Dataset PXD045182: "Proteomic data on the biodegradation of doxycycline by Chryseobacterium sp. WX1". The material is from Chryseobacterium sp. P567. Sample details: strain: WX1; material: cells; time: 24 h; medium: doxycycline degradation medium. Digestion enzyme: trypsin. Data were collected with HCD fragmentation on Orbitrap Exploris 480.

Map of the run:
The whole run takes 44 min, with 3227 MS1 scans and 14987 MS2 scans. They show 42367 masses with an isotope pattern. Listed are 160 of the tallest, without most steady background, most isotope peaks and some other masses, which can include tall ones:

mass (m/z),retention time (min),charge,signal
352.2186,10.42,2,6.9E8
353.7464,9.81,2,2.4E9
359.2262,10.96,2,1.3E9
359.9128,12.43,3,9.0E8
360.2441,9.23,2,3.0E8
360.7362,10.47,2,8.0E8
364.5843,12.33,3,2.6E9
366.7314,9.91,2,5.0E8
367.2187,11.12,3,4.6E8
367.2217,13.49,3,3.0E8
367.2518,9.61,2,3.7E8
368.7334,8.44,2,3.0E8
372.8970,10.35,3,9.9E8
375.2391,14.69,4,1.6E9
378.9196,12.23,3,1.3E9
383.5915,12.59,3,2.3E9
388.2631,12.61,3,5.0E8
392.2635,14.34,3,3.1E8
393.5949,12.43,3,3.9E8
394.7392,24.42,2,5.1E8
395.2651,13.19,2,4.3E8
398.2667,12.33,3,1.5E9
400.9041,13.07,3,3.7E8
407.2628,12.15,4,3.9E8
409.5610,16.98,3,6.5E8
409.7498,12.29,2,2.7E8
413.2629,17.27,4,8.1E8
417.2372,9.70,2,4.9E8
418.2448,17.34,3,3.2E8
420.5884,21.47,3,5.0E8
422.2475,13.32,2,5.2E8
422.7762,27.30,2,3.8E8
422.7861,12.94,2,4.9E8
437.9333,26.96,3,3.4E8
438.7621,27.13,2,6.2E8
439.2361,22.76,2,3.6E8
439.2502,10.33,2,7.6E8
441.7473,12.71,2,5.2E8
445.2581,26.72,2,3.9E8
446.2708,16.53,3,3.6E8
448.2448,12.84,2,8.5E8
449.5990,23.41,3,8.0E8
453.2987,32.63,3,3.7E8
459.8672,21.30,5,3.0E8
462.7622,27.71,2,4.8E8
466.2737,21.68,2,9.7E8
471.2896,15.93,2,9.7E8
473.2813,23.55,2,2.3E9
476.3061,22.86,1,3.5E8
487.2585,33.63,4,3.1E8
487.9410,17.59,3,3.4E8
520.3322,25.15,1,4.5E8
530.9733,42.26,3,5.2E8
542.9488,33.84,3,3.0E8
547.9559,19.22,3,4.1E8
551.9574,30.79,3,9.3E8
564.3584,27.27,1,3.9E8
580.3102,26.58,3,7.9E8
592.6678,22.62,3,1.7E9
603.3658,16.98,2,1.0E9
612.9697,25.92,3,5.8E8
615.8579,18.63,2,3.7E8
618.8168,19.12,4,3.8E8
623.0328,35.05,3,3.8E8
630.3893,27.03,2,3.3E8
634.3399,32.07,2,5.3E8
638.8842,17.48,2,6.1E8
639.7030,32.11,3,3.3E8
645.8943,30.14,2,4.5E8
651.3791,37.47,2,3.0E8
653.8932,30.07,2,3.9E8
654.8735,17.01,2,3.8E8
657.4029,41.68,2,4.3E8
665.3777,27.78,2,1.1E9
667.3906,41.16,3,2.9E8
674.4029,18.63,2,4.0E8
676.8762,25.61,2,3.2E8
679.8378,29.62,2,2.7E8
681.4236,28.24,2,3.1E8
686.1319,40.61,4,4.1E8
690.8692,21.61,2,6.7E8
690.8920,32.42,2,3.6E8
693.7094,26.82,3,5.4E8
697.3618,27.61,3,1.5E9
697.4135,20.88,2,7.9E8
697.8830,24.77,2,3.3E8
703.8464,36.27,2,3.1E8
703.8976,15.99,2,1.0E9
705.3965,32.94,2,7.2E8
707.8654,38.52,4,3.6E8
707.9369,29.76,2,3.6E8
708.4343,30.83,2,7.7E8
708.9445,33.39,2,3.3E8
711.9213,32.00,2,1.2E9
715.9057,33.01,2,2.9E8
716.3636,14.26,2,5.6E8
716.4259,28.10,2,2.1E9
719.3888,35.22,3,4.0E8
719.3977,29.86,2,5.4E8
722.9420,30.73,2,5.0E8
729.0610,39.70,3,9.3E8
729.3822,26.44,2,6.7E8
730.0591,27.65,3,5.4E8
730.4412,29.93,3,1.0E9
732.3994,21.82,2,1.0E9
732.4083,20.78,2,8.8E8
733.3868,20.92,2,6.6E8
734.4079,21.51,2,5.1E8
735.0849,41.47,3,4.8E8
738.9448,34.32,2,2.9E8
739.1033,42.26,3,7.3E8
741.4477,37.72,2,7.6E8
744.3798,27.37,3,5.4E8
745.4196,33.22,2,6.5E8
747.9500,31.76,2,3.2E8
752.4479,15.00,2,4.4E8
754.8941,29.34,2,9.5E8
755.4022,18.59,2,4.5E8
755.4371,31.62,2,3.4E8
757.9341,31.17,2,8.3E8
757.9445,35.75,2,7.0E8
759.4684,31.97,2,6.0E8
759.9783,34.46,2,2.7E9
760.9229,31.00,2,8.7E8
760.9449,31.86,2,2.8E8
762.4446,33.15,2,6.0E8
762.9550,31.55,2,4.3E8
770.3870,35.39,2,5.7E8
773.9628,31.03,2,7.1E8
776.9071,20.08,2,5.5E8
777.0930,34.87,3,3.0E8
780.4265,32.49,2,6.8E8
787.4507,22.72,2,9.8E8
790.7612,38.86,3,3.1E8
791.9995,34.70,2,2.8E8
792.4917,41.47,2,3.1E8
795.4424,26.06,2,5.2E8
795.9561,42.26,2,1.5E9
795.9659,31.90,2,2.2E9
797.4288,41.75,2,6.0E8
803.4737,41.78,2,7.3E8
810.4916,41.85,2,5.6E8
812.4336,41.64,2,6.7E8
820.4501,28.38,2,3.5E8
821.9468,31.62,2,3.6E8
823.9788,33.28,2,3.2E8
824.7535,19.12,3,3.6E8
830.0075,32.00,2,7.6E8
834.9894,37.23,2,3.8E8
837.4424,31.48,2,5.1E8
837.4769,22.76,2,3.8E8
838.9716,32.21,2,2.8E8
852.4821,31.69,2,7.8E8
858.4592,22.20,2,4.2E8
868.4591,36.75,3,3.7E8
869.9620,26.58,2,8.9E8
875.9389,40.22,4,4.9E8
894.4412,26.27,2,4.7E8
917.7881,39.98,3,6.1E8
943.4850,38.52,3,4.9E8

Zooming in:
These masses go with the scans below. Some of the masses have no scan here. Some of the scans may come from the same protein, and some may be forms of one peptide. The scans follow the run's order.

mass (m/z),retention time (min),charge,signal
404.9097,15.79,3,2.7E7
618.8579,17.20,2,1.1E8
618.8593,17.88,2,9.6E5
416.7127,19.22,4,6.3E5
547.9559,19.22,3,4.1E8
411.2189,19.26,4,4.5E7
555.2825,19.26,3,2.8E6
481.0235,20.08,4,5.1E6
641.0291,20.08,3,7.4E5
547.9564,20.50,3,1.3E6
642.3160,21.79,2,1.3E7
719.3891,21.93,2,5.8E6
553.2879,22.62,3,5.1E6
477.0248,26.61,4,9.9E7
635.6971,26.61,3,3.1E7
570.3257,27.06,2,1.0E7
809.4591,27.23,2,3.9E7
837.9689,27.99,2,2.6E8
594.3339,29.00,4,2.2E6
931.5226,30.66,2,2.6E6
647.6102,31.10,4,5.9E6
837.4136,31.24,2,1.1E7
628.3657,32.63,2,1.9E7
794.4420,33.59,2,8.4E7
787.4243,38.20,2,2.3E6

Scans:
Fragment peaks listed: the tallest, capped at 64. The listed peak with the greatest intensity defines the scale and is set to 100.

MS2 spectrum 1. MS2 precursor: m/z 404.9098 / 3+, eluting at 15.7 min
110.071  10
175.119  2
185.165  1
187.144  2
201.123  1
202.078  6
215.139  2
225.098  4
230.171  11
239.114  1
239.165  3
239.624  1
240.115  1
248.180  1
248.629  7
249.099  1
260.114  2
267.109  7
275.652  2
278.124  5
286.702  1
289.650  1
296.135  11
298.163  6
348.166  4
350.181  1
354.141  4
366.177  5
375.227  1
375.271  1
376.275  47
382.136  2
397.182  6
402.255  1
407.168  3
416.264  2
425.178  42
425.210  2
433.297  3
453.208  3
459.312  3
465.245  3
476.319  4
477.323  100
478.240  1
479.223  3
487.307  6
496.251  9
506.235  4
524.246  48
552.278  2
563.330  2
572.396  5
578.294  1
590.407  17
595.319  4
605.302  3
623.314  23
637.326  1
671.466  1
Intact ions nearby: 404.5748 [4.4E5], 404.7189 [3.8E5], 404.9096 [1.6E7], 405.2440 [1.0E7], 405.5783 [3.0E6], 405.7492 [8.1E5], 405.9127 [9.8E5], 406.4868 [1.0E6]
Candidate sequences:
  ASHEVVITK[+229.1629] - 0.99
Interpreted peaks:
- 376.275: y1
- 477.323: y2
- 239.165: y2++
- 590.407: y3
- 296.135: b3
- 425.178: b4
- 524.246: b5
- 623.314: b6
- 459.312: y2-H2O
- 572.396: y3-H2O
- 286.702: y3-H2O++
- 671.466: y4-H2O
- 278.124: b3-H2O
- 407.168: b4-H2O
- 506.235: b5-H2O
- 605.302: b6-H2O
- 397.182: a4
- 496.251: a5
- 595.319: a6
- 187.144: int(IT-CO)
- 215.139: int(IT)
- 225.098: int(SH)
- 239.114: int(HE-CO)
- 249.099: int(HE-H2O)
- 267.109: int(HE)
- 348.166: int(HEV-H2O)
- 354.141: int(SHE)
- 366.177: int(HEV)
- 453.208: int(SHEV)
- 465.245: int(HEVV)
- 110.071: imm H
- 230.171: whole tag

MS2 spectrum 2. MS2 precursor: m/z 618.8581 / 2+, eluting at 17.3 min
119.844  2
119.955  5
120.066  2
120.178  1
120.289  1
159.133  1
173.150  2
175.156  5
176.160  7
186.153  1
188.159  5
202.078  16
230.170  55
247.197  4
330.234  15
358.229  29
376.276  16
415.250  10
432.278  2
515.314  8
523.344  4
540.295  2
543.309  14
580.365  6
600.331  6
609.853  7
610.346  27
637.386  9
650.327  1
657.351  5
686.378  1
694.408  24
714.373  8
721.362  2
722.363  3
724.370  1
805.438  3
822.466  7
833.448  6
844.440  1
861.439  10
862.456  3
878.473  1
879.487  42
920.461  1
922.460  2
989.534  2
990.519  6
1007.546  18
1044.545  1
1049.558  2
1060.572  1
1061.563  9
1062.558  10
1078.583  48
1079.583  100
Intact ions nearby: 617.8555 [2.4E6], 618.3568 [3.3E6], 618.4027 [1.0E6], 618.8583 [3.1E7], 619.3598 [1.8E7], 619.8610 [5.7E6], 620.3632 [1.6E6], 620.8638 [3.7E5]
Candidate sequences:
  [+229.1629]-QGQGGGFK[+229.1629] - 0.99
Interpreted peaks:
- 376.276: y1
- 523.344: y2
- 580.365: y3
- 637.386: y4
- 694.408: y5
- 822.466: y6
- 879.487: y7
- 358.229: b1
- 415.250: b2
- 543.309: b3
- 600.331: b4
- 657.351: b5
- 714.373: b6
- 861.439: b7
- 805.438: y6-NH3
- 862.456: y7-NH3
- 330.234: a1
- 515.314: a3
- 686.378: a6
- 833.448: a7
- 609.853: precursor-H2O++
- 610.346: precursor-NH3++
- 230.170: whole tag

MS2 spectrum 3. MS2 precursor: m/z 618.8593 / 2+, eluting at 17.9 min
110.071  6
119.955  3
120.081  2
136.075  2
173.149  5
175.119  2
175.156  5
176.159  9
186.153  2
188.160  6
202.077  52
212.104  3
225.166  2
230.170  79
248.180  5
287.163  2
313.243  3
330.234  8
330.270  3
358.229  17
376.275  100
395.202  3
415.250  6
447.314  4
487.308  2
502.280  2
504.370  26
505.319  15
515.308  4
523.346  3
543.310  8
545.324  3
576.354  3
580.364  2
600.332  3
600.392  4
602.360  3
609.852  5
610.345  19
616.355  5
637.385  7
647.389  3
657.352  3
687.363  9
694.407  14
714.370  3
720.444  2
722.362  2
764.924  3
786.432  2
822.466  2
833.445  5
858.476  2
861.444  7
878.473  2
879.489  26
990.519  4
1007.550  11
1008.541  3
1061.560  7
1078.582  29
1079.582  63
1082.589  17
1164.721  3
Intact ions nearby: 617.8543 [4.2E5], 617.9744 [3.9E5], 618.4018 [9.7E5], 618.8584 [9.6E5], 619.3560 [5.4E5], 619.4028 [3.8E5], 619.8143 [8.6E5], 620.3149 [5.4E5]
Same precursor as scan 2. Recurring here: scan 2's b7, y1, y2, y3, y4, y5, y6 and y7.
Candidate sequences:
  [+229.1629]-QGQGGGFK[+229.1629] - 0.99
Interpreted peaks:
- 376.275: y1
- 523.346: y2
- 580.364: y3
- 637.385: y4
- 694.407: y5
- 822.466: y6
- 879.489: y7
- 358.229: b1
- 415.250: b2
- 543.310: b3
- 600.332: b4
- 657.352: b5
- 714.370: b6
- 861.444: b7
- 330.234: a1
- 515.308: a3
- 833.445: a7
- 609.852: precursor-H2O++
- 610.345: precursor-NH3++
- 120.081: imm F
- 230.170: whole tag

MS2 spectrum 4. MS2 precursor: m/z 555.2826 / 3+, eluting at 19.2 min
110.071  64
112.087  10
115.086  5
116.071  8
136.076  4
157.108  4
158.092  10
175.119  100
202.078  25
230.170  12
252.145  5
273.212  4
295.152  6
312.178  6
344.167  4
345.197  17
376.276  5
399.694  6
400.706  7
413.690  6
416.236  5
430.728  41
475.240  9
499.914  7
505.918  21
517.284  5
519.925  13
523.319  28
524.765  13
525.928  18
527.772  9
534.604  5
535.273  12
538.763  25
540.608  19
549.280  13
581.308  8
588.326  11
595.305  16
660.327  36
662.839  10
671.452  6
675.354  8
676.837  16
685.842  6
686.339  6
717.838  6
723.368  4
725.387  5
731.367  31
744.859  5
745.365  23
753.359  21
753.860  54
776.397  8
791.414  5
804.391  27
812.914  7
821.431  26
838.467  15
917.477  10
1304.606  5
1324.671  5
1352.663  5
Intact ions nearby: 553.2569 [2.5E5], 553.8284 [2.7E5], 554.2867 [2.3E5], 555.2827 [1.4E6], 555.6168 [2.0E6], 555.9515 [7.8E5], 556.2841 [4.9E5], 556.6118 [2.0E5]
Candidate sequences:
  [+229.1629]-DATTGELHLYHR, carrying a sodium ion in place of a proton (+21.982 Da) at an undetermined site - 0.90
Interpreted peaks:
- 175.119: y1
- 312.178: y2
- 475.240: y3
- 588.326: y4
- 725.387: y5
- 838.467: y6
- 660.327: y11++
- 345.197: b1
- 416.236: b2
- 517.284: b3
- 675.354: b5
- 538.763: b8++
- 595.305: b9++
- 1352.663: b10
- 676.837: b10++
- 745.365: b11++
- 157.108: y1-H2O
- 158.092: y1-NH3
- 295.152: y2-NH3
- 1324.671: a10
- 549.280: precursor-H2O+++
- 110.071: imm H
- 112.087: imm R-NH3
- 136.076: imm Y
- 230.170: whole tag

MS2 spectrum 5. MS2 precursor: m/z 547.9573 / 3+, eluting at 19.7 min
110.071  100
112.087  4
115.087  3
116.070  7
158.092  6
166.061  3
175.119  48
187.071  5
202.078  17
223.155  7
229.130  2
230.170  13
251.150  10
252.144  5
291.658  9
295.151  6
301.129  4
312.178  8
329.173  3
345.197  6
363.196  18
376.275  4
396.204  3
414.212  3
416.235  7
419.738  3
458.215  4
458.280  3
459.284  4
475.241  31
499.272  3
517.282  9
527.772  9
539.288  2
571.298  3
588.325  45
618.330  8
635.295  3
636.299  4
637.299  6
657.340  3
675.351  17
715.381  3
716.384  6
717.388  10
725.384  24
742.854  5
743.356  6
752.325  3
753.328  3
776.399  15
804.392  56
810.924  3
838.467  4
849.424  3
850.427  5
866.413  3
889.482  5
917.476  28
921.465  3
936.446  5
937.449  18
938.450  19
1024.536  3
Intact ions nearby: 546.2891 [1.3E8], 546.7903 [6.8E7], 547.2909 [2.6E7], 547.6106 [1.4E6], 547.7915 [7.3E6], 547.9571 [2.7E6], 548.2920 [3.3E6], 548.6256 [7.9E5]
Relative to scan 4, this peptide measures about 21.98 Da lighter. Shared peaks include scan 4's b3, b5, y1, y2, y3, y4, y5 and y6. Shifted by that mass, divided by the ion's charge: scan 4's b8++ to 527.772.
Candidate sequences:
  [+229.1629]-DATTGELHLYHR - 0.99
Interpreted peaks:
- 175.119: y1
- 312.178: y2
- 475.241: y3
- 588.325: y4
- 725.384: y5
- 363.196: y5++
- 838.467: y6
- 419.738: y6++
- 1024.536: y8
- 345.197: b1
- 416.235: b2
- 517.282: b3
- 618.330: b4
- 675.351: b5
- 804.392: b6
- 917.476: b7
- 527.772: b8++
- 158.092: y1-NH3
- 295.151: y2-NH3
- 458.215: y3-NH3
- 571.298: y4-NH3
- 499.272: b3-H2O
- 657.340: b5-H2O
- 776.399: a6
- 889.482: a7
- 187.071: int(GE)
- 223.155: int(LH-CO)
- 251.150: int(LH)
- 301.129: int(YH)
- 414.212: int(HLY)
- 110.071: imm H
- 112.087: imm R-NH3
- 230.170: whole tag

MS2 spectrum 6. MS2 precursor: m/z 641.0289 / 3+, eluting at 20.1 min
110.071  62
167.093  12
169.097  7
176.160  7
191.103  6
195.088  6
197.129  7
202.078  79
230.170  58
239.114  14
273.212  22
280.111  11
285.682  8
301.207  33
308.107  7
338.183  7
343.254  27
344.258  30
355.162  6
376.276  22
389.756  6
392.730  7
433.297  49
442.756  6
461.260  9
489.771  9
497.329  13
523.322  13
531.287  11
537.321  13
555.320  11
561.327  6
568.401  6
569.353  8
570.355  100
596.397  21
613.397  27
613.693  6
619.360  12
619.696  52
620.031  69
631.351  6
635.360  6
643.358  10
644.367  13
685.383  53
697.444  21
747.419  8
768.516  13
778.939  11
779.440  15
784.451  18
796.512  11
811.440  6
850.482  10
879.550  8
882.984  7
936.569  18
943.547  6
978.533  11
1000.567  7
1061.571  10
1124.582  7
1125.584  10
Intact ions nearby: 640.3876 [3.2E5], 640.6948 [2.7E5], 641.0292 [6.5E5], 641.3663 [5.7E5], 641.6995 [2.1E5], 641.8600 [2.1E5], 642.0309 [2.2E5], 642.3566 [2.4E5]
Candidate sequences:
  [+229.1629]-APVVTVM[+15.9949]GHVDHGK[+229.1629] - 0.99
Interpreted peaks:
- 376.276: y1
- 433.297: y2
- 570.355: y3
- 285.682: y3++
- 685.383: y4
- 784.451: y5
- 392.730: y5++
- 461.260: y6++
- 978.533: y7
- 489.771: y7++
- 301.207: b1
- 497.329: b3
- 596.397: b4
- 697.444: b5
- 796.512: b6
- 943.547: b7
- 1000.567: b8
- 1061.571: y8-CH4SO
- 879.550: b7-CH4SO
- 936.569: b8-CH4SO
- 273.212: a1
- 568.401: a4
- 768.516: a6
- 619.696: precursor-CH4SO+++
- 635.360: precursor-NH3+++
- 167.093: int(GH-CO)
- 195.088: int(GH)
- 197.129: int(PV)
- 110.071: imm H
- 230.170: whole tag
- 620.031: precursor-CH4SO+++ M+1

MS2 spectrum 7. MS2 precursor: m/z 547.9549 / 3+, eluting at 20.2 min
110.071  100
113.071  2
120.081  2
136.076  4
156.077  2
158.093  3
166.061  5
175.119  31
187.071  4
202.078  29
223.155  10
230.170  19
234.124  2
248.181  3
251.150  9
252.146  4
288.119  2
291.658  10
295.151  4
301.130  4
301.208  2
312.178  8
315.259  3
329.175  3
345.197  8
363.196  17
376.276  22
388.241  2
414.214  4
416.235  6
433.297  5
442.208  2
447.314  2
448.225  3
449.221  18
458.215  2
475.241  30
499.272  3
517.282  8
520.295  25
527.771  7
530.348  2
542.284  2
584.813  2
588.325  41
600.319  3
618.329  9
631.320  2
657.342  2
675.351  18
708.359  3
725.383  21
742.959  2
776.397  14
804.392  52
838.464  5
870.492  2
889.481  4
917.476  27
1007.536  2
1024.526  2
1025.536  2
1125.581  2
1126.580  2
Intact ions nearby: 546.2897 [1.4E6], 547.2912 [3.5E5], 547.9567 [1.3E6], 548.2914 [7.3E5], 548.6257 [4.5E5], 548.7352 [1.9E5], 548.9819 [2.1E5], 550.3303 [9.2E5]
The same precursor as scan 5. The peaks in common include that scan's y1, y2, y3, y4, y5, y5++, y6 and y8.
Candidate sequences:
  [+229.1629]-DATTGELHLYHR - 0.99
Interpreted peaks:
- 175.119: y1
- 312.178: y2
- 475.241: y3
- 588.325: y4
- 725.383: y5
- 363.196: y5++
- 838.464: y6
- 1024.526: y8
- 1125.581: y9
- 345.197: b1
- 416.235: b2
- 517.282: b3
- 618.329: b4
- 675.351: b5
- 804.392: b6
- 917.476: b7
- 527.771: b8++
- 158.093: y1-NH3
- 295.151: y2-NH3
- 458.215: y3-NH3
- 708.359: y5-NH3
- 499.272: b3-H2O
- 600.319: b4-H2O
- 657.342: b5-H2O
- 388.241: a2
- 776.397: a6
- 889.481: a7
- 542.284: precursor-NH3+++
- 187.071: int(GE)
- 223.155: int(LH-CO)
- 251.150: int(LH)
- 288.119: int(TGE)
- 301.130: int(YH)
- 414.214: int(HLY)
- 110.071: imm H
- 136.076: imm Y
- 230.170: whole tag
- 1025.536: y8 M+1
- 1126.580: y9 M+1

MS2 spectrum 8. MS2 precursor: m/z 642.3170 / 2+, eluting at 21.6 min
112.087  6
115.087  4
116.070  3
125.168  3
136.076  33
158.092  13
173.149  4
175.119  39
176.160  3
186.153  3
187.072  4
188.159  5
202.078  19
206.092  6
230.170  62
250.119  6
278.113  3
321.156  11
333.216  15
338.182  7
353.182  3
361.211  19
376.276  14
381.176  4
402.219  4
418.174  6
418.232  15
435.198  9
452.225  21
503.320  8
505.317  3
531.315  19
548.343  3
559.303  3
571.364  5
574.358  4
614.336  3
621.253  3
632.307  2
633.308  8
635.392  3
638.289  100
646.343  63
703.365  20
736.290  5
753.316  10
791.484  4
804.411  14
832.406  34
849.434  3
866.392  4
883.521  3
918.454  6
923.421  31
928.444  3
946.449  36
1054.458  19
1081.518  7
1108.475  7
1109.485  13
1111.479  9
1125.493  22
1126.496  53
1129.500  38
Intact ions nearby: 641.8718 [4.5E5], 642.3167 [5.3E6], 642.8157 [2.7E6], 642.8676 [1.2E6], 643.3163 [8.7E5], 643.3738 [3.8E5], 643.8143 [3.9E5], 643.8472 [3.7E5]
Candidate sequences:
  [+229.1629]-MGLN[+0.9840]GENYR - 0.99
Interpreted peaks:
- 175.119: y1
- 338.182: y2
- 452.225: y3
- 638.289: y5
- 753.316: y6
- 866.392: y7
- 923.421: y8
- 361.211: b1
- 418.232: b2
- 531.315: b3
- 646.343: b4
- 703.365: b5
- 832.406: b6
- 946.449: b7
- 158.092: y1-NH3
- 321.156: y2-NH3
- 435.198: y3-NH3
- 736.290: y6-NH3
- 928.444: b7-H2O
- 333.216: a1
- 503.320: a3
- 804.411: a6
- 918.454: a7
- 633.308: precursor-H2O++
- 187.072: int(GE)
- 250.119: int(NY-CO)
- 278.113: int(NY)
- 112.087: imm R-NH3
- 136.076: imm Y
- 230.170: whole tag

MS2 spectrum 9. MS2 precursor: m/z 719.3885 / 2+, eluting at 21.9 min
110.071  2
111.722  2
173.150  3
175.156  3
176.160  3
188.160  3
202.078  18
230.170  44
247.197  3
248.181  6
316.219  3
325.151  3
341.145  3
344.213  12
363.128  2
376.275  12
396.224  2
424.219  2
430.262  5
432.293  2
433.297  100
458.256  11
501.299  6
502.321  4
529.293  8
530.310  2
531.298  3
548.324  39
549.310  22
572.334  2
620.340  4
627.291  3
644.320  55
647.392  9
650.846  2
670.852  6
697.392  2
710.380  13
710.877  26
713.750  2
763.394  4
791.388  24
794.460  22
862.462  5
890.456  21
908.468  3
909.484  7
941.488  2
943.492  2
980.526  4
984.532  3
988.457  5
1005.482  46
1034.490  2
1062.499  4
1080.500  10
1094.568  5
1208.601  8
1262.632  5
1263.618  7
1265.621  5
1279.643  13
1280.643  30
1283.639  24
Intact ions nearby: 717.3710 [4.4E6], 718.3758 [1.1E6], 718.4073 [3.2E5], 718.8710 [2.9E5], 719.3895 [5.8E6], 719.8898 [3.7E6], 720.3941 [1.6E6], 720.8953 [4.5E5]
Candidate sequences:
  [+229.1629]-NNADFVN[+0.9840]GK[+229.1629] - 0.99
Interpreted peaks:
- 376.275: y1
- 433.297: y2
- 548.324: y3
- 647.392: y4
- 794.460: y5
- 909.484: y6
- 980.526: y7
- 1094.568: y8
- 344.213: b1
- 458.256: b2
- 529.293: b3
- 644.320: b4
- 791.388: b5
- 890.456: b6
- 1005.482: b7
- 1062.499: b8
- 530.310: y3-H2O
- 531.298: y3-NH3
- 627.291: b4-NH3
- 988.457: b7-NH3
- 316.219: a1
- 430.262: a2
- 501.299: a3
- 763.394: a5
- 862.462: a6
- 710.380: precursor-H2O++
- 710.877: precursor-NH3++
- 230.170: whole tag

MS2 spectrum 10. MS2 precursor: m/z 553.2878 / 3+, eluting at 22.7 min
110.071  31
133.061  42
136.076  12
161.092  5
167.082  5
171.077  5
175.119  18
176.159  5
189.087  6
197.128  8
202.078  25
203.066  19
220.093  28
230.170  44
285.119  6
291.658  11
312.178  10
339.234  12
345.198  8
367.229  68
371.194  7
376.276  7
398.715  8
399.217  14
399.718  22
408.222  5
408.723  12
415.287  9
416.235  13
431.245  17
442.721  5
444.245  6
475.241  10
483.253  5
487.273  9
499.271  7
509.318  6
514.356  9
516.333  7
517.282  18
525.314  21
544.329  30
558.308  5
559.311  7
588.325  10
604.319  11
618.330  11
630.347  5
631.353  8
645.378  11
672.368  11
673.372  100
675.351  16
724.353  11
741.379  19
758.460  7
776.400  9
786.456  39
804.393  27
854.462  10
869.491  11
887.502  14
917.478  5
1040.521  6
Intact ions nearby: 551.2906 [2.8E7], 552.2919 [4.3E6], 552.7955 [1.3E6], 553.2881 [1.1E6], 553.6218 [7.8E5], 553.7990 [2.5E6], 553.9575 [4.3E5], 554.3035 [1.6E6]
Relative to scan 5, this peptide measures about 15.99 Da heavier. The peaks in common include scan 5's b4, b5, b6, b7, y1, y2, y3 and y4. Shifted by that mass, divided by the ion's charge: that scan's y5 to 741.379, y5++ to 371.194, y6 to 854.462, y8 to 1040.521.
Candidate sequences:
  [+229.1629]-DATTGELH[+15.9949]LYHR - 0.75
Interpreted peaks:
- 175.119: y1
- 312.178: y2
- 475.241: y3
- 588.325: y4
- 741.379: y5
- 371.194: y5++
- 854.462: y6
- 1040.521: y8
- 345.198: b1
- 416.235: b2
- 517.282: b3
- 618.330: b4
- 675.351: b5
- 804.393: b6
- 917.478: b7
- 724.353: y5-NH3
- 483.253: y7-H2O++
- 499.271: b3-H2O
- 776.400: a6
- 110.071: imm H
- 136.076: imm Y
- 230.170: whole tag

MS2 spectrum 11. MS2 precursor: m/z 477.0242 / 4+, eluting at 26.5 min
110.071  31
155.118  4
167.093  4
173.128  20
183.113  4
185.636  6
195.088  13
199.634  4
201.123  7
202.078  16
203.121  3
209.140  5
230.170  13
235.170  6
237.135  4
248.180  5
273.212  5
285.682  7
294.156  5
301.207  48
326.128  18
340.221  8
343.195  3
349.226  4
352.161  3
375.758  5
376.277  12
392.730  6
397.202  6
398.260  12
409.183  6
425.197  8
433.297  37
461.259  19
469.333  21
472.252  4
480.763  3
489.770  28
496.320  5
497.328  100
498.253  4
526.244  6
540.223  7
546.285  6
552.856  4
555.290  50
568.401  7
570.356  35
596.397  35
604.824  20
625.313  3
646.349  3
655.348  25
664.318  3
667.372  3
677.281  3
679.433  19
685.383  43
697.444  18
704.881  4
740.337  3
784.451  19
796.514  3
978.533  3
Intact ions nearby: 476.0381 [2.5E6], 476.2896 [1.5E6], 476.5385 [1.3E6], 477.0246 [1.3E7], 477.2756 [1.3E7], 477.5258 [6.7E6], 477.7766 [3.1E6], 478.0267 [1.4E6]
Against scan 6, the neutral mass is about 16.00 Da lighter. Recurring here: scan 6's y3, y3++, y4, y5, y5++, y6++, y7 and y7++.
Candidate sequences:
  [+229.1629]-APVVTVMGHVDHGK[+229.1629] - 0.99
Interpreted peaks:
- 376.277: y1
- 433.297: y2
- 570.356: y3
- 285.682: y3++
- 685.383: y4
- 343.195: y4++
- 784.451: y5
- 392.730: y5++
- 461.259: y6++
- 978.533: y7
- 489.770: y7++
- 555.290: y8++
- 604.824: y9++
- 655.348: y10++
- 704.881: y11++
- 301.207: b1
- 398.260: b2
- 497.328: b3
- 596.397: b4
- 697.444: b5
- 796.514: b6
- 667.372: y4-H2O
- 480.763: y7-H2O++
- 546.285: y8-H2O++
- 679.433: b5-H2O
- 273.212: a1
- 469.333: a3
- 568.401: a4
- 167.093: int(GH-CO)
- 173.128: int(VT-CO)
- 183.113: int(VT-H2O)
- 195.088: int(GH)
- 201.123: int(VT)
- 209.140: int(HV-CO)
- 237.135: int(HV)
- 294.156: int(GHV)
- 326.128: int(MGH)
- 352.161: int(HVD)
- 409.183: int(GHVD)
- 425.197: int(VMGH)
- 110.071: imm H
- 230.170: whole tag

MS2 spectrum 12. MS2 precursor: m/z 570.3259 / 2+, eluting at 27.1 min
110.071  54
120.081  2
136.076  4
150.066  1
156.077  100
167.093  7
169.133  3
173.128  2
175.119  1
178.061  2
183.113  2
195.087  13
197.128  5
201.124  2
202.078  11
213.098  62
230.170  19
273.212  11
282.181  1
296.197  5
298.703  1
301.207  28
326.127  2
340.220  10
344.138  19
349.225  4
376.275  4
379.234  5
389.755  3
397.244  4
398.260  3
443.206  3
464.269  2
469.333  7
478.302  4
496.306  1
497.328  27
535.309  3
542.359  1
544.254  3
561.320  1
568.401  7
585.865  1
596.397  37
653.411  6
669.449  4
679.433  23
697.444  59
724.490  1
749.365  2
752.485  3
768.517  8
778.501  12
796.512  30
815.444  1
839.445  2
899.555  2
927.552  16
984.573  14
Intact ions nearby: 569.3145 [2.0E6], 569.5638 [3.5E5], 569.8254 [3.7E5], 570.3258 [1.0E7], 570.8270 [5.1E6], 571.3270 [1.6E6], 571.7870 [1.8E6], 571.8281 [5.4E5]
Relative to scan 11, the neutral mass is about 765.43 Da lighter. The peaks in common include scan 11's b1, b2, b3, b4, b5 and b6. Shifted by that mass: that scan's y7 to 213.098 (y2 here).
Candidate sequences:
  [+229.1629]-APVVTVMGH - 0.99
Interpreted peaks:
- 156.077: y1
- 213.098: y2
- 344.138: y3
- 443.206: y4
- 544.254: y5
- 839.445: y8
- 301.207: b1
- 398.260: b2
- 497.328: b3
- 596.397: b4
- 697.444: b5
- 796.512: b6
- 927.552: b7
- 984.573: b8
- 195.087: y2-H2O
- 326.127: y3-H2O
- 679.433: b5-H2O
- 778.501: b6-H2O
- 273.212: a1
- 469.333: a3
- 568.401: a4
- 669.449: a5
- 768.517: a6
- 899.555: a7
- 561.320: precursor-H2O++
- 169.133: int(PV-CO)
- 173.128: int(VT-CO)
- 183.113: int(VT-H2O)
- 197.128: int(PV)
- 201.124: int(VT)
- 296.197: int(PVV)
- 397.244: int(PVVT)
- 110.071: imm H
- 230.170: whole tag

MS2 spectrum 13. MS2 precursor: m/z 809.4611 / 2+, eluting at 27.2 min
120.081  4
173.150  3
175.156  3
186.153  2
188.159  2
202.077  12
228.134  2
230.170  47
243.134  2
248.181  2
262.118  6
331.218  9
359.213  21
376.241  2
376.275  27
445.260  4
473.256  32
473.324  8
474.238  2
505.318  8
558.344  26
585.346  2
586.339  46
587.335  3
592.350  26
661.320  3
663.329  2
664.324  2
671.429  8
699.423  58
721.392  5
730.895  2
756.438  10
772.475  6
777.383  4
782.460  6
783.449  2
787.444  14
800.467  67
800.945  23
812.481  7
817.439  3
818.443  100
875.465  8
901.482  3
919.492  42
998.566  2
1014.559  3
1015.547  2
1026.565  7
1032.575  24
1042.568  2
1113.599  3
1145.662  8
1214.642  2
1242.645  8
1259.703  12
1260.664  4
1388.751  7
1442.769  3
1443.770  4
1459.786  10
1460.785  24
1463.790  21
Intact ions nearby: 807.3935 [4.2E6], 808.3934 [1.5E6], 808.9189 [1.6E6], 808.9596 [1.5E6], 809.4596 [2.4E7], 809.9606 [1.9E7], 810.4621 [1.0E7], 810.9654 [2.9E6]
Candidate sequences:
  [+229.1629]-ENLLTPESEK[+229.1629] - 0.65
  [+229.1629]-ENILTPESEK[+229.1629] - 0.35
Leucine and isoleucine cannot be told apart here.
Interpreted peaks for the first candidate:
- 376.275: y1
- 505.318: y2
- 592.350: y3
- 721.392: y4
- 818.443: y5
- 919.492: y6
- 1032.575: y7
- 1145.662: y8
- 1259.703: y9
- 359.213: b1
- 473.256: b2
- 586.339: b3
- 699.423: b4
- 800.467: b5
- 1026.565: b7
- 1113.599: b8
- 1242.645: b9
- 901.482: y6-H2O
- 1014.559: y7-H2O
- 1015.547: y7-NH3
- 782.460: b5-H2O
- 783.449: b5-NH3
- 331.218: a1
- 445.260: a2
- 558.344: a3
- 671.429: a4
- 772.475: a5
- 998.566: a7
- 1214.642: a9
- 800.945: precursor-NH3++
- 228.134: int(NL)
- 230.170: whole tag

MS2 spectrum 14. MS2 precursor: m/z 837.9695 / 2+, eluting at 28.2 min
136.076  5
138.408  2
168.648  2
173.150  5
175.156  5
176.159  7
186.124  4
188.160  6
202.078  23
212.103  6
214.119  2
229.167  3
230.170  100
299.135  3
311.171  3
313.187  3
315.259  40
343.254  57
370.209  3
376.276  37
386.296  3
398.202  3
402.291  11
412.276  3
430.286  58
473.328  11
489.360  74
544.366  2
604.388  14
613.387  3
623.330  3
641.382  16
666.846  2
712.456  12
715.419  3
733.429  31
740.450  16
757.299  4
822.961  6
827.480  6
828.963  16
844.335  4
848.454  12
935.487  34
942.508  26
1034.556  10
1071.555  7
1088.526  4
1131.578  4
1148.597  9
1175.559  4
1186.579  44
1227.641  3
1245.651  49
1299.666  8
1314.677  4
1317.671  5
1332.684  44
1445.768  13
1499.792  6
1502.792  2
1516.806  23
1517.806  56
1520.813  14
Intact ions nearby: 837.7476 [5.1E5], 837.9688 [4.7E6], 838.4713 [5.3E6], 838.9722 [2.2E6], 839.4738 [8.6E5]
Candidate sequences:
  [+229.1629]-ISPNVSDEDLK[+229.1629] - 0.99
Interpreted peaks:
- 376.276: y1
- 489.360: y2
- 604.388: y3
- 733.429: y4
- 848.454: y5
- 935.487: y6
- 1034.556: y7
- 1148.597: y8
- 1245.651: y9
- 623.330: y9++
- 1332.684: y10
- 666.846: y10++
- 343.254: b1
- 430.286: b2
- 641.382: b4
- 740.450: b5
- 827.480: b6
- 942.508: b7
- 1071.555: b8
- 1186.579: b9
- 1299.666: b10
- 715.419: y4-H2O
- 1131.578: y8-NH3
- 1227.641: y9-H2O
- 1314.677: y10-H2O
- 412.276: b2-H2O
- 315.259: a1
- 402.291: a2
- 613.387: a4
- 712.456: a5
- 828.963: precursor-H2O++
- 186.124: int(NV-CO)
- 212.103: int(PN)
- 214.119: int(NV)
- 299.135: int(SPN)
- 311.171: int(PNV)
- 398.202: int(SPNV)
- 230.170: whole tag

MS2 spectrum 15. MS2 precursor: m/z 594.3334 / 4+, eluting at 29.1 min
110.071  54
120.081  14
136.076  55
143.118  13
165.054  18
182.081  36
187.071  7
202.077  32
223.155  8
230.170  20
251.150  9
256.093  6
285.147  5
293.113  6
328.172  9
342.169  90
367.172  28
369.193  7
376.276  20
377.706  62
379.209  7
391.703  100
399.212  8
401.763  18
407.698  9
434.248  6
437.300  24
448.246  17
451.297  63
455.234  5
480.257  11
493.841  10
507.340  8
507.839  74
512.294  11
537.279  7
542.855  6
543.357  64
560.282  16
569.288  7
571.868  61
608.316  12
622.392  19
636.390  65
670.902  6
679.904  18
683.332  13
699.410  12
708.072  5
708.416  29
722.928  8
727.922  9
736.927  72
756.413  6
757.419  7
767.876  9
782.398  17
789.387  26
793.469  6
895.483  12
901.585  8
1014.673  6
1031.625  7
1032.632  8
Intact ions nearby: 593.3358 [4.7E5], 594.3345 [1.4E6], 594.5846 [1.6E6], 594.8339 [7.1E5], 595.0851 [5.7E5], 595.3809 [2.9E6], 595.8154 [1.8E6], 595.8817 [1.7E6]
Candidate sequences:
  [+229.1629]-K[+229.1629]TNVIAGESGGITQHIGAY - 0.99
Interpreted peaks:
- 182.081: y1
- 560.282: y5
- 789.387: y7
- 401.763: b3++
- 901.585: b4
- 451.297: b4++
- 1014.673: b5
- 507.839: b5++
- 543.357: b6++
- 571.868: b7++
- 636.390: b8++
- 679.904: b9++
- 708.416: b10++
- 736.927: b11++
- 793.469: b12++
- 708.072: b17+++
- 670.902: b9-H2O++
- 699.410: b10-H2O++
- 727.922: b11-H2O++
- 187.071: int(GE)
- 223.155: int(HI-CO)
- 251.150: int(HI)
- 367.172: int(TQH)
- 379.209: int(QHI)
- 480.257: int(ITQH)
- 110.071: imm H
- 136.076: imm Y
- 230.170: whole tag

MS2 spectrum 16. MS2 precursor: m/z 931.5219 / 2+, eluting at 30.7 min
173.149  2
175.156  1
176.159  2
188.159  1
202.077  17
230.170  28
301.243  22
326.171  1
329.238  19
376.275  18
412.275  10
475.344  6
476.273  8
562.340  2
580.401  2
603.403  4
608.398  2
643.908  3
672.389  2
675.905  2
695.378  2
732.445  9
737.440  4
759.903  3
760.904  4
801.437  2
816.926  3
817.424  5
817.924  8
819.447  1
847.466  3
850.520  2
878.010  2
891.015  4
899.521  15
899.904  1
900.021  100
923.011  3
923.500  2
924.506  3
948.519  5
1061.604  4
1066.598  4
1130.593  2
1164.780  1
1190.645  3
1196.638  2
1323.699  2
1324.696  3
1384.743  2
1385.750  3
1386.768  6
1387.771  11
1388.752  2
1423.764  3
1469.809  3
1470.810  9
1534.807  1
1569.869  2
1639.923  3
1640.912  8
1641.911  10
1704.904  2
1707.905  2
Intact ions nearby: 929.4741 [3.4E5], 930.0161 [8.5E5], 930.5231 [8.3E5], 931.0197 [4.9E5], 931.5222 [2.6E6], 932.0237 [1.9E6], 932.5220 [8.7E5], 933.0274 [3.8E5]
Candidate sequences:
  [+229.1629]-VM[+15.9949]PVELTDEQVK[+229.1629] - 0.99
Interpreted peaks:
- 376.275: y1
- 475.344: y2
- 603.403: y3
- 732.445: y4
- 847.466: y5
- 948.519: y6
- 1061.604: y7
- 1190.645: y8
- 1386.768: y10
- 329.238: b1
- 476.273: b2
- 672.389: b4
- 801.437: b5
- 1130.593: b8
- 1469.809: y11-CH4SO
- 412.275: b2-CH4SO
- 608.398: b4-CH4SO
- 737.440: b5-CH4SO
- 850.520: b6-CH4SO
- 1066.598: b8-CH4SO
- 1323.699: b10-CH4SO
- 301.243: a1
- 899.521: precursor-CH4SO++
- 923.011: precursor-NH3++
- 326.171: int(PVE)
- 230.170: whole tag

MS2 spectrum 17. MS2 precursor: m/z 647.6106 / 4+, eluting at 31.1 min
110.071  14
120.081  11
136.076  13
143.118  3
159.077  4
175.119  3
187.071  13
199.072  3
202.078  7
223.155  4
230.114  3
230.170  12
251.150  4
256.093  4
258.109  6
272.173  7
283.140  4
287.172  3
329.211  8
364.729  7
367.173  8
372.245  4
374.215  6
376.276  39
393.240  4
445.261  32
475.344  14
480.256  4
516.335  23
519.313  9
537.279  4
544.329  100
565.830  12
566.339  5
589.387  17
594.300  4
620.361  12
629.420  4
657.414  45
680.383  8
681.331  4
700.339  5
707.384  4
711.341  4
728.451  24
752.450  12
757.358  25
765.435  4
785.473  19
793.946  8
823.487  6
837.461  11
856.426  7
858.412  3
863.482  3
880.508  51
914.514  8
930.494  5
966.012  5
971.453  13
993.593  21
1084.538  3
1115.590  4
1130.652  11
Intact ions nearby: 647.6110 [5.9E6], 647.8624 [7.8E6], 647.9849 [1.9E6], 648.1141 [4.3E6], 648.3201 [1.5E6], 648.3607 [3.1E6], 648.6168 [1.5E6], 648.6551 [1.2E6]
Candidate sequences:
  [+229.1629]-TNVIAGESGGITQHIGAYNVK[+229.1629] - 0.99
Interpreted peaks:
- 376.276: y1
- 475.344: y2
- 589.387: y3
- 752.450: y4
- 823.487: y5
- 880.508: y6
- 993.593: y7
- 1130.652: y8
- 565.830: y8++
- 680.383: y10++
- 765.435: y12++
- 793.946: y13++
- 837.461: y14++
- 930.494: y16++
- 966.012: y17++
- 445.261: b2
- 544.329: b3
- 657.414: b4
- 728.451: b5
- 785.473: b6
- 914.514: b7
- 1115.590: b10
- 863.482: y6-NH3
- 516.335: a3
- 629.420: a4
- 159.077: int(GE-CO)
- 187.071: int(GE)
- 223.155: int(HI-CO)
- 230.114: int(TQ)
- 251.150: int(HI)
- 258.109: int(AGE)
- 367.173: int(TQH)
- 480.256: int(ITQH)
- 110.071: imm H
- 136.076: imm Y
- 230.170: whole tag

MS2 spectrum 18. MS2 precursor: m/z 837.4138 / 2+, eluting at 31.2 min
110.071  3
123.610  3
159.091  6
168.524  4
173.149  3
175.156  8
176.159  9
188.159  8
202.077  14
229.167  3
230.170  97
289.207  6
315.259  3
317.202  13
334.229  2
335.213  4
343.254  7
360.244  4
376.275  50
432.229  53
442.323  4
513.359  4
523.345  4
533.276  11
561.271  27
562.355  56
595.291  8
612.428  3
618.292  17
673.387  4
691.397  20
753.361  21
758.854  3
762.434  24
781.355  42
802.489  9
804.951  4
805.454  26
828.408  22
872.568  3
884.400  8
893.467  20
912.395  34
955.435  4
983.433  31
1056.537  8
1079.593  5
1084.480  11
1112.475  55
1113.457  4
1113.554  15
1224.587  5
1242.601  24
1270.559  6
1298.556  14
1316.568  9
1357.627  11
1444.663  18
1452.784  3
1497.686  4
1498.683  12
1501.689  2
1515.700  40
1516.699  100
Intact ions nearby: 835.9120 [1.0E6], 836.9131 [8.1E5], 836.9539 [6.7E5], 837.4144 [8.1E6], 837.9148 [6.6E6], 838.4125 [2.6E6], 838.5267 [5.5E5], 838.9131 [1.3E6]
Candidate sequences:
  [+229.1629]-SDEGYMAEWK[+229.1629] - 0.99
Interpreted peaks:
- 376.275: y1
- 562.355: y2
- 691.397: y3
- 762.434: y4
- 893.467: y5
- 1056.537: y6
- 1113.554: y7
- 1242.601: y8
- 1357.627: y9
- 317.202: b1
- 432.229: b2
- 561.271: b3
- 618.292: b4
- 781.355: b5
- 912.395: b6
- 983.433: b7
- 1112.475: b8
- 1298.556: b9
- 673.387: y3-H2O
- 1224.587: y8-H2O
- 289.207: a1
- 533.276: a3
- 753.361: a5
- 884.400: a6
- 955.435: a7
- 1084.480: a8
- 1270.559: a9
- 828.408: precursor-H2O++
- 159.091: imm W
- 230.170: whole tag

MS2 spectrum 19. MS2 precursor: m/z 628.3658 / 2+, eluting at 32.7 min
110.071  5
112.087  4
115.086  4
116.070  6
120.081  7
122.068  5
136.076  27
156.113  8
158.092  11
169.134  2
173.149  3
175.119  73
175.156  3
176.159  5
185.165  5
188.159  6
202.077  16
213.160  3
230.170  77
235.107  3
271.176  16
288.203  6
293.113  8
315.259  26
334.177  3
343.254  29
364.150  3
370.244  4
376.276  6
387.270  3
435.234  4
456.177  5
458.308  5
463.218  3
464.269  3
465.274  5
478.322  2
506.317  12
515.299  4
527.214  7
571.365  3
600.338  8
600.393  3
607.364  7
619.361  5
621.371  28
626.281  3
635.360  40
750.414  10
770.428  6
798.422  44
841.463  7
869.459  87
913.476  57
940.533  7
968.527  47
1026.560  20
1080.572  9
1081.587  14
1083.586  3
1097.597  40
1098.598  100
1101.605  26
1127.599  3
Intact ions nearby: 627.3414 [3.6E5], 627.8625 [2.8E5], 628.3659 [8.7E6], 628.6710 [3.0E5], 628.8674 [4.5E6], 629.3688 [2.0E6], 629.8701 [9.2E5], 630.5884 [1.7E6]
Candidate sequences:
  [+229.1629]-IYEYAVIR - 0.99
Interpreted peaks:
- 175.119: y1
- 288.203: y2
- 387.270: y3
- 458.308: y4
- 621.371: y5
- 750.414: y6
- 913.476: y7
- 343.254: b1
- 506.317: b2
- 635.360: b3
- 798.422: b4
- 869.459: b5
- 968.527: b6
- 158.092: y1-NH3
- 271.176: y2-NH3
- 370.244: y3-NH3
- 315.259: a1
- 478.322: a2
- 607.364: a3
- 770.428: a4
- 841.463: a5
- 940.533: a6
- 619.361: precursor-H2O++
- 185.165: int(VI-CO)
- 213.160: int(VI)
- 235.107: int(YA)
- 293.113: int(YE)
- 334.177: int(YAV)
- 364.150: int(EYA)
- 456.177: int(YEY)
- 463.218: int(EYAV)
- 527.214: int(YEYA)
- 112.087: imm R-NH3
- 136.076: imm Y
- 230.170: whole tag

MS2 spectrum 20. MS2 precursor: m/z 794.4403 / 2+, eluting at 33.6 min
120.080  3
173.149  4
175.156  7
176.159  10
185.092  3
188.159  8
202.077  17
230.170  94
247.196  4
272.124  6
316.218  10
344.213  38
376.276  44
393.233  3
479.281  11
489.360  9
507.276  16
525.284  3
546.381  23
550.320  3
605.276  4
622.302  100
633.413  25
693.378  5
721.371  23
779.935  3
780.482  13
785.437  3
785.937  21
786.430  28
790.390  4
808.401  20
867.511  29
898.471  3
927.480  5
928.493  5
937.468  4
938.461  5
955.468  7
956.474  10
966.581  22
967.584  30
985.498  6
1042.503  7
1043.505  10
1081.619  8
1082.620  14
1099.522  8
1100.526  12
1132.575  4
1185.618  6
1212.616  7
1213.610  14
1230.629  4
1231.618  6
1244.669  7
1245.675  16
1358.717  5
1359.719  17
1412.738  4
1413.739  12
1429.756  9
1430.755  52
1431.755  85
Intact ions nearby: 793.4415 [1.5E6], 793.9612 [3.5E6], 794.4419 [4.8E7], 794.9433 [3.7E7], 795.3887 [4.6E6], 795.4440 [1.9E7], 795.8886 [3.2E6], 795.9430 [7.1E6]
Candidate sequences:
  [+229.1629]-NYDVSFSGLK[+229.1629] - 0.99
Interpreted peaks:
- 376.276: y1
- 489.360: y2
- 546.381: y3
- 633.413: y4
- 780.482: y5
- 867.511: y6
- 966.581: y7
- 1244.669: y9
- 344.213: b1
- 507.276: b2
- 622.302: b3
- 721.371: b4
- 808.401: b5
- 955.468: b6
- 1042.503: b7
- 1099.522: b8
- 1212.616: b9
- 605.276: b3-NH3
- 790.390: b5-H2O
- 937.468: b6-H2O
- 316.218: a1
- 479.281: a2
- 693.378: a4
- 927.480: a6
- 785.437: precursor-H2O++
- 120.080: imm F
- 230.170: whole tag

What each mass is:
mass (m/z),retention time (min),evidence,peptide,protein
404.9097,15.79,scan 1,ASHEVVITK[+229.1629],infB
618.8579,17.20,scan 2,[+229.1629]-QGQGGGFK[+229.1629],infB
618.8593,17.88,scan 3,[+229.1629]-QGQGGGFK[+229.1629],infB
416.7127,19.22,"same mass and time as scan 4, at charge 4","[+229.1629]-DATTGELHLYHR plus a sodium ion in place of a proton (+21.982 Da), site not determined",rpmF
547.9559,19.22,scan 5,[+229.1629]-DATTGELHLYHR,rpmF
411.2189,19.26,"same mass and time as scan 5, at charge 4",[+229.1629]-DATTGELHLYHR,rpmF
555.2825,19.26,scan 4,"[+229.1629]-DATTGELHLYHR, carrying a sodium ion in place of a proton (+21.982 Da) at an undetermined site",rpmF
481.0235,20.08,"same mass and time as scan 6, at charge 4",[+229.1629]-APVVTVM[+15.9949]GHVDHGK[+229.1629],infB
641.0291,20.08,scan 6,[+229.1629]-APVVTVM[+15.9949]GHVDHGK[+229.1629],infB
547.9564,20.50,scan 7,[+229.1629]-DATTGELHLYHR,rpmF
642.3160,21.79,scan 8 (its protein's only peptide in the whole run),[+229.1629]-MGLN[+0.9840]GENYR,YigZ family protein (A0A411DPP1) (rests on one peptide)
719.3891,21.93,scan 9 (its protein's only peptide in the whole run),[+229.1629]-NNADFVN[+0.9840]GK[+229.1629],GH3 auxin-responsive promoter family protein (A0AAD0YXP5) (rests on one peptide)
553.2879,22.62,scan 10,[+229.1629]-DATTGELH[+15.9949]LYHR (uncertain),"rpmF, if the peptide is right"
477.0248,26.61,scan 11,[+229.1629]-APVVTVMGHVDHGK[+229.1629],infB
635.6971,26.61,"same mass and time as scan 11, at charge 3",[+229.1629]-APVVTVMGHVDHGK[+229.1629],infB
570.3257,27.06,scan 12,[+229.1629]-APVVTVMGH,infB
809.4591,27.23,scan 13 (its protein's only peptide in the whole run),[+229.1629]-ENLLTPESEK[+229.1629] (I or L uncertain),Twin-arginine translocation signal domain-containing protein (A0AAD0YWA5) (rests on one peptide)
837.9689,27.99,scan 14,[+229.1629]-ISPNVSDEDLK[+229.1629],DUF177 domain-containing protein (A0AAD0YUI4)
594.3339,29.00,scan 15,[+229.1629]-K[+229.1629]TNVIAGESGGITQHIGAY,infB
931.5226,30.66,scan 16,[+229.1629]-VM[+15.9949]PVELTDEQVK[+229.1629],infB
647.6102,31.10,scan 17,[+229.1629]-TNVIAGESGGITQHIGAYNVK[+229.1629],infB
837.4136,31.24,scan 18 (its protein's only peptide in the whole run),[+229.1629]-SDEGYMAEWK[+229.1629],Transcriptional regulator (A0A411DSQ4) (rests on one peptide)
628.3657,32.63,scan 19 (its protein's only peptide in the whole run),[+229.1629]-IYEYAVIR,DUF3037 domain-containing protein (A0A411DQ47) (rests on one peptide)
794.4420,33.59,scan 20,[+229.1629]-NYDVSFSGLK[+229.1629],DUF177 domain-containing protein (A0AAD0YUI4)
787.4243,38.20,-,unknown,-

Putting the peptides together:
- Scans 1, 2, 3, 6, 11, 12, 15, 16 and 17: 7 peptides of Translation initiation factor IF-2 (infB, A0A411DR33, Chryseobacterium indologenes). These scans cover residues 60-68, 329-336, 348-359, 487-500 and 509-530 of its 989 residues.
- Scans 14 and 20: 2 peptides of DUF177 domain-containing protein (EG352_12825, A0AAD0YUI4, Chryseobacterium indologenes). These scans cover residues 6-15 and 132-142 of its 176 residues.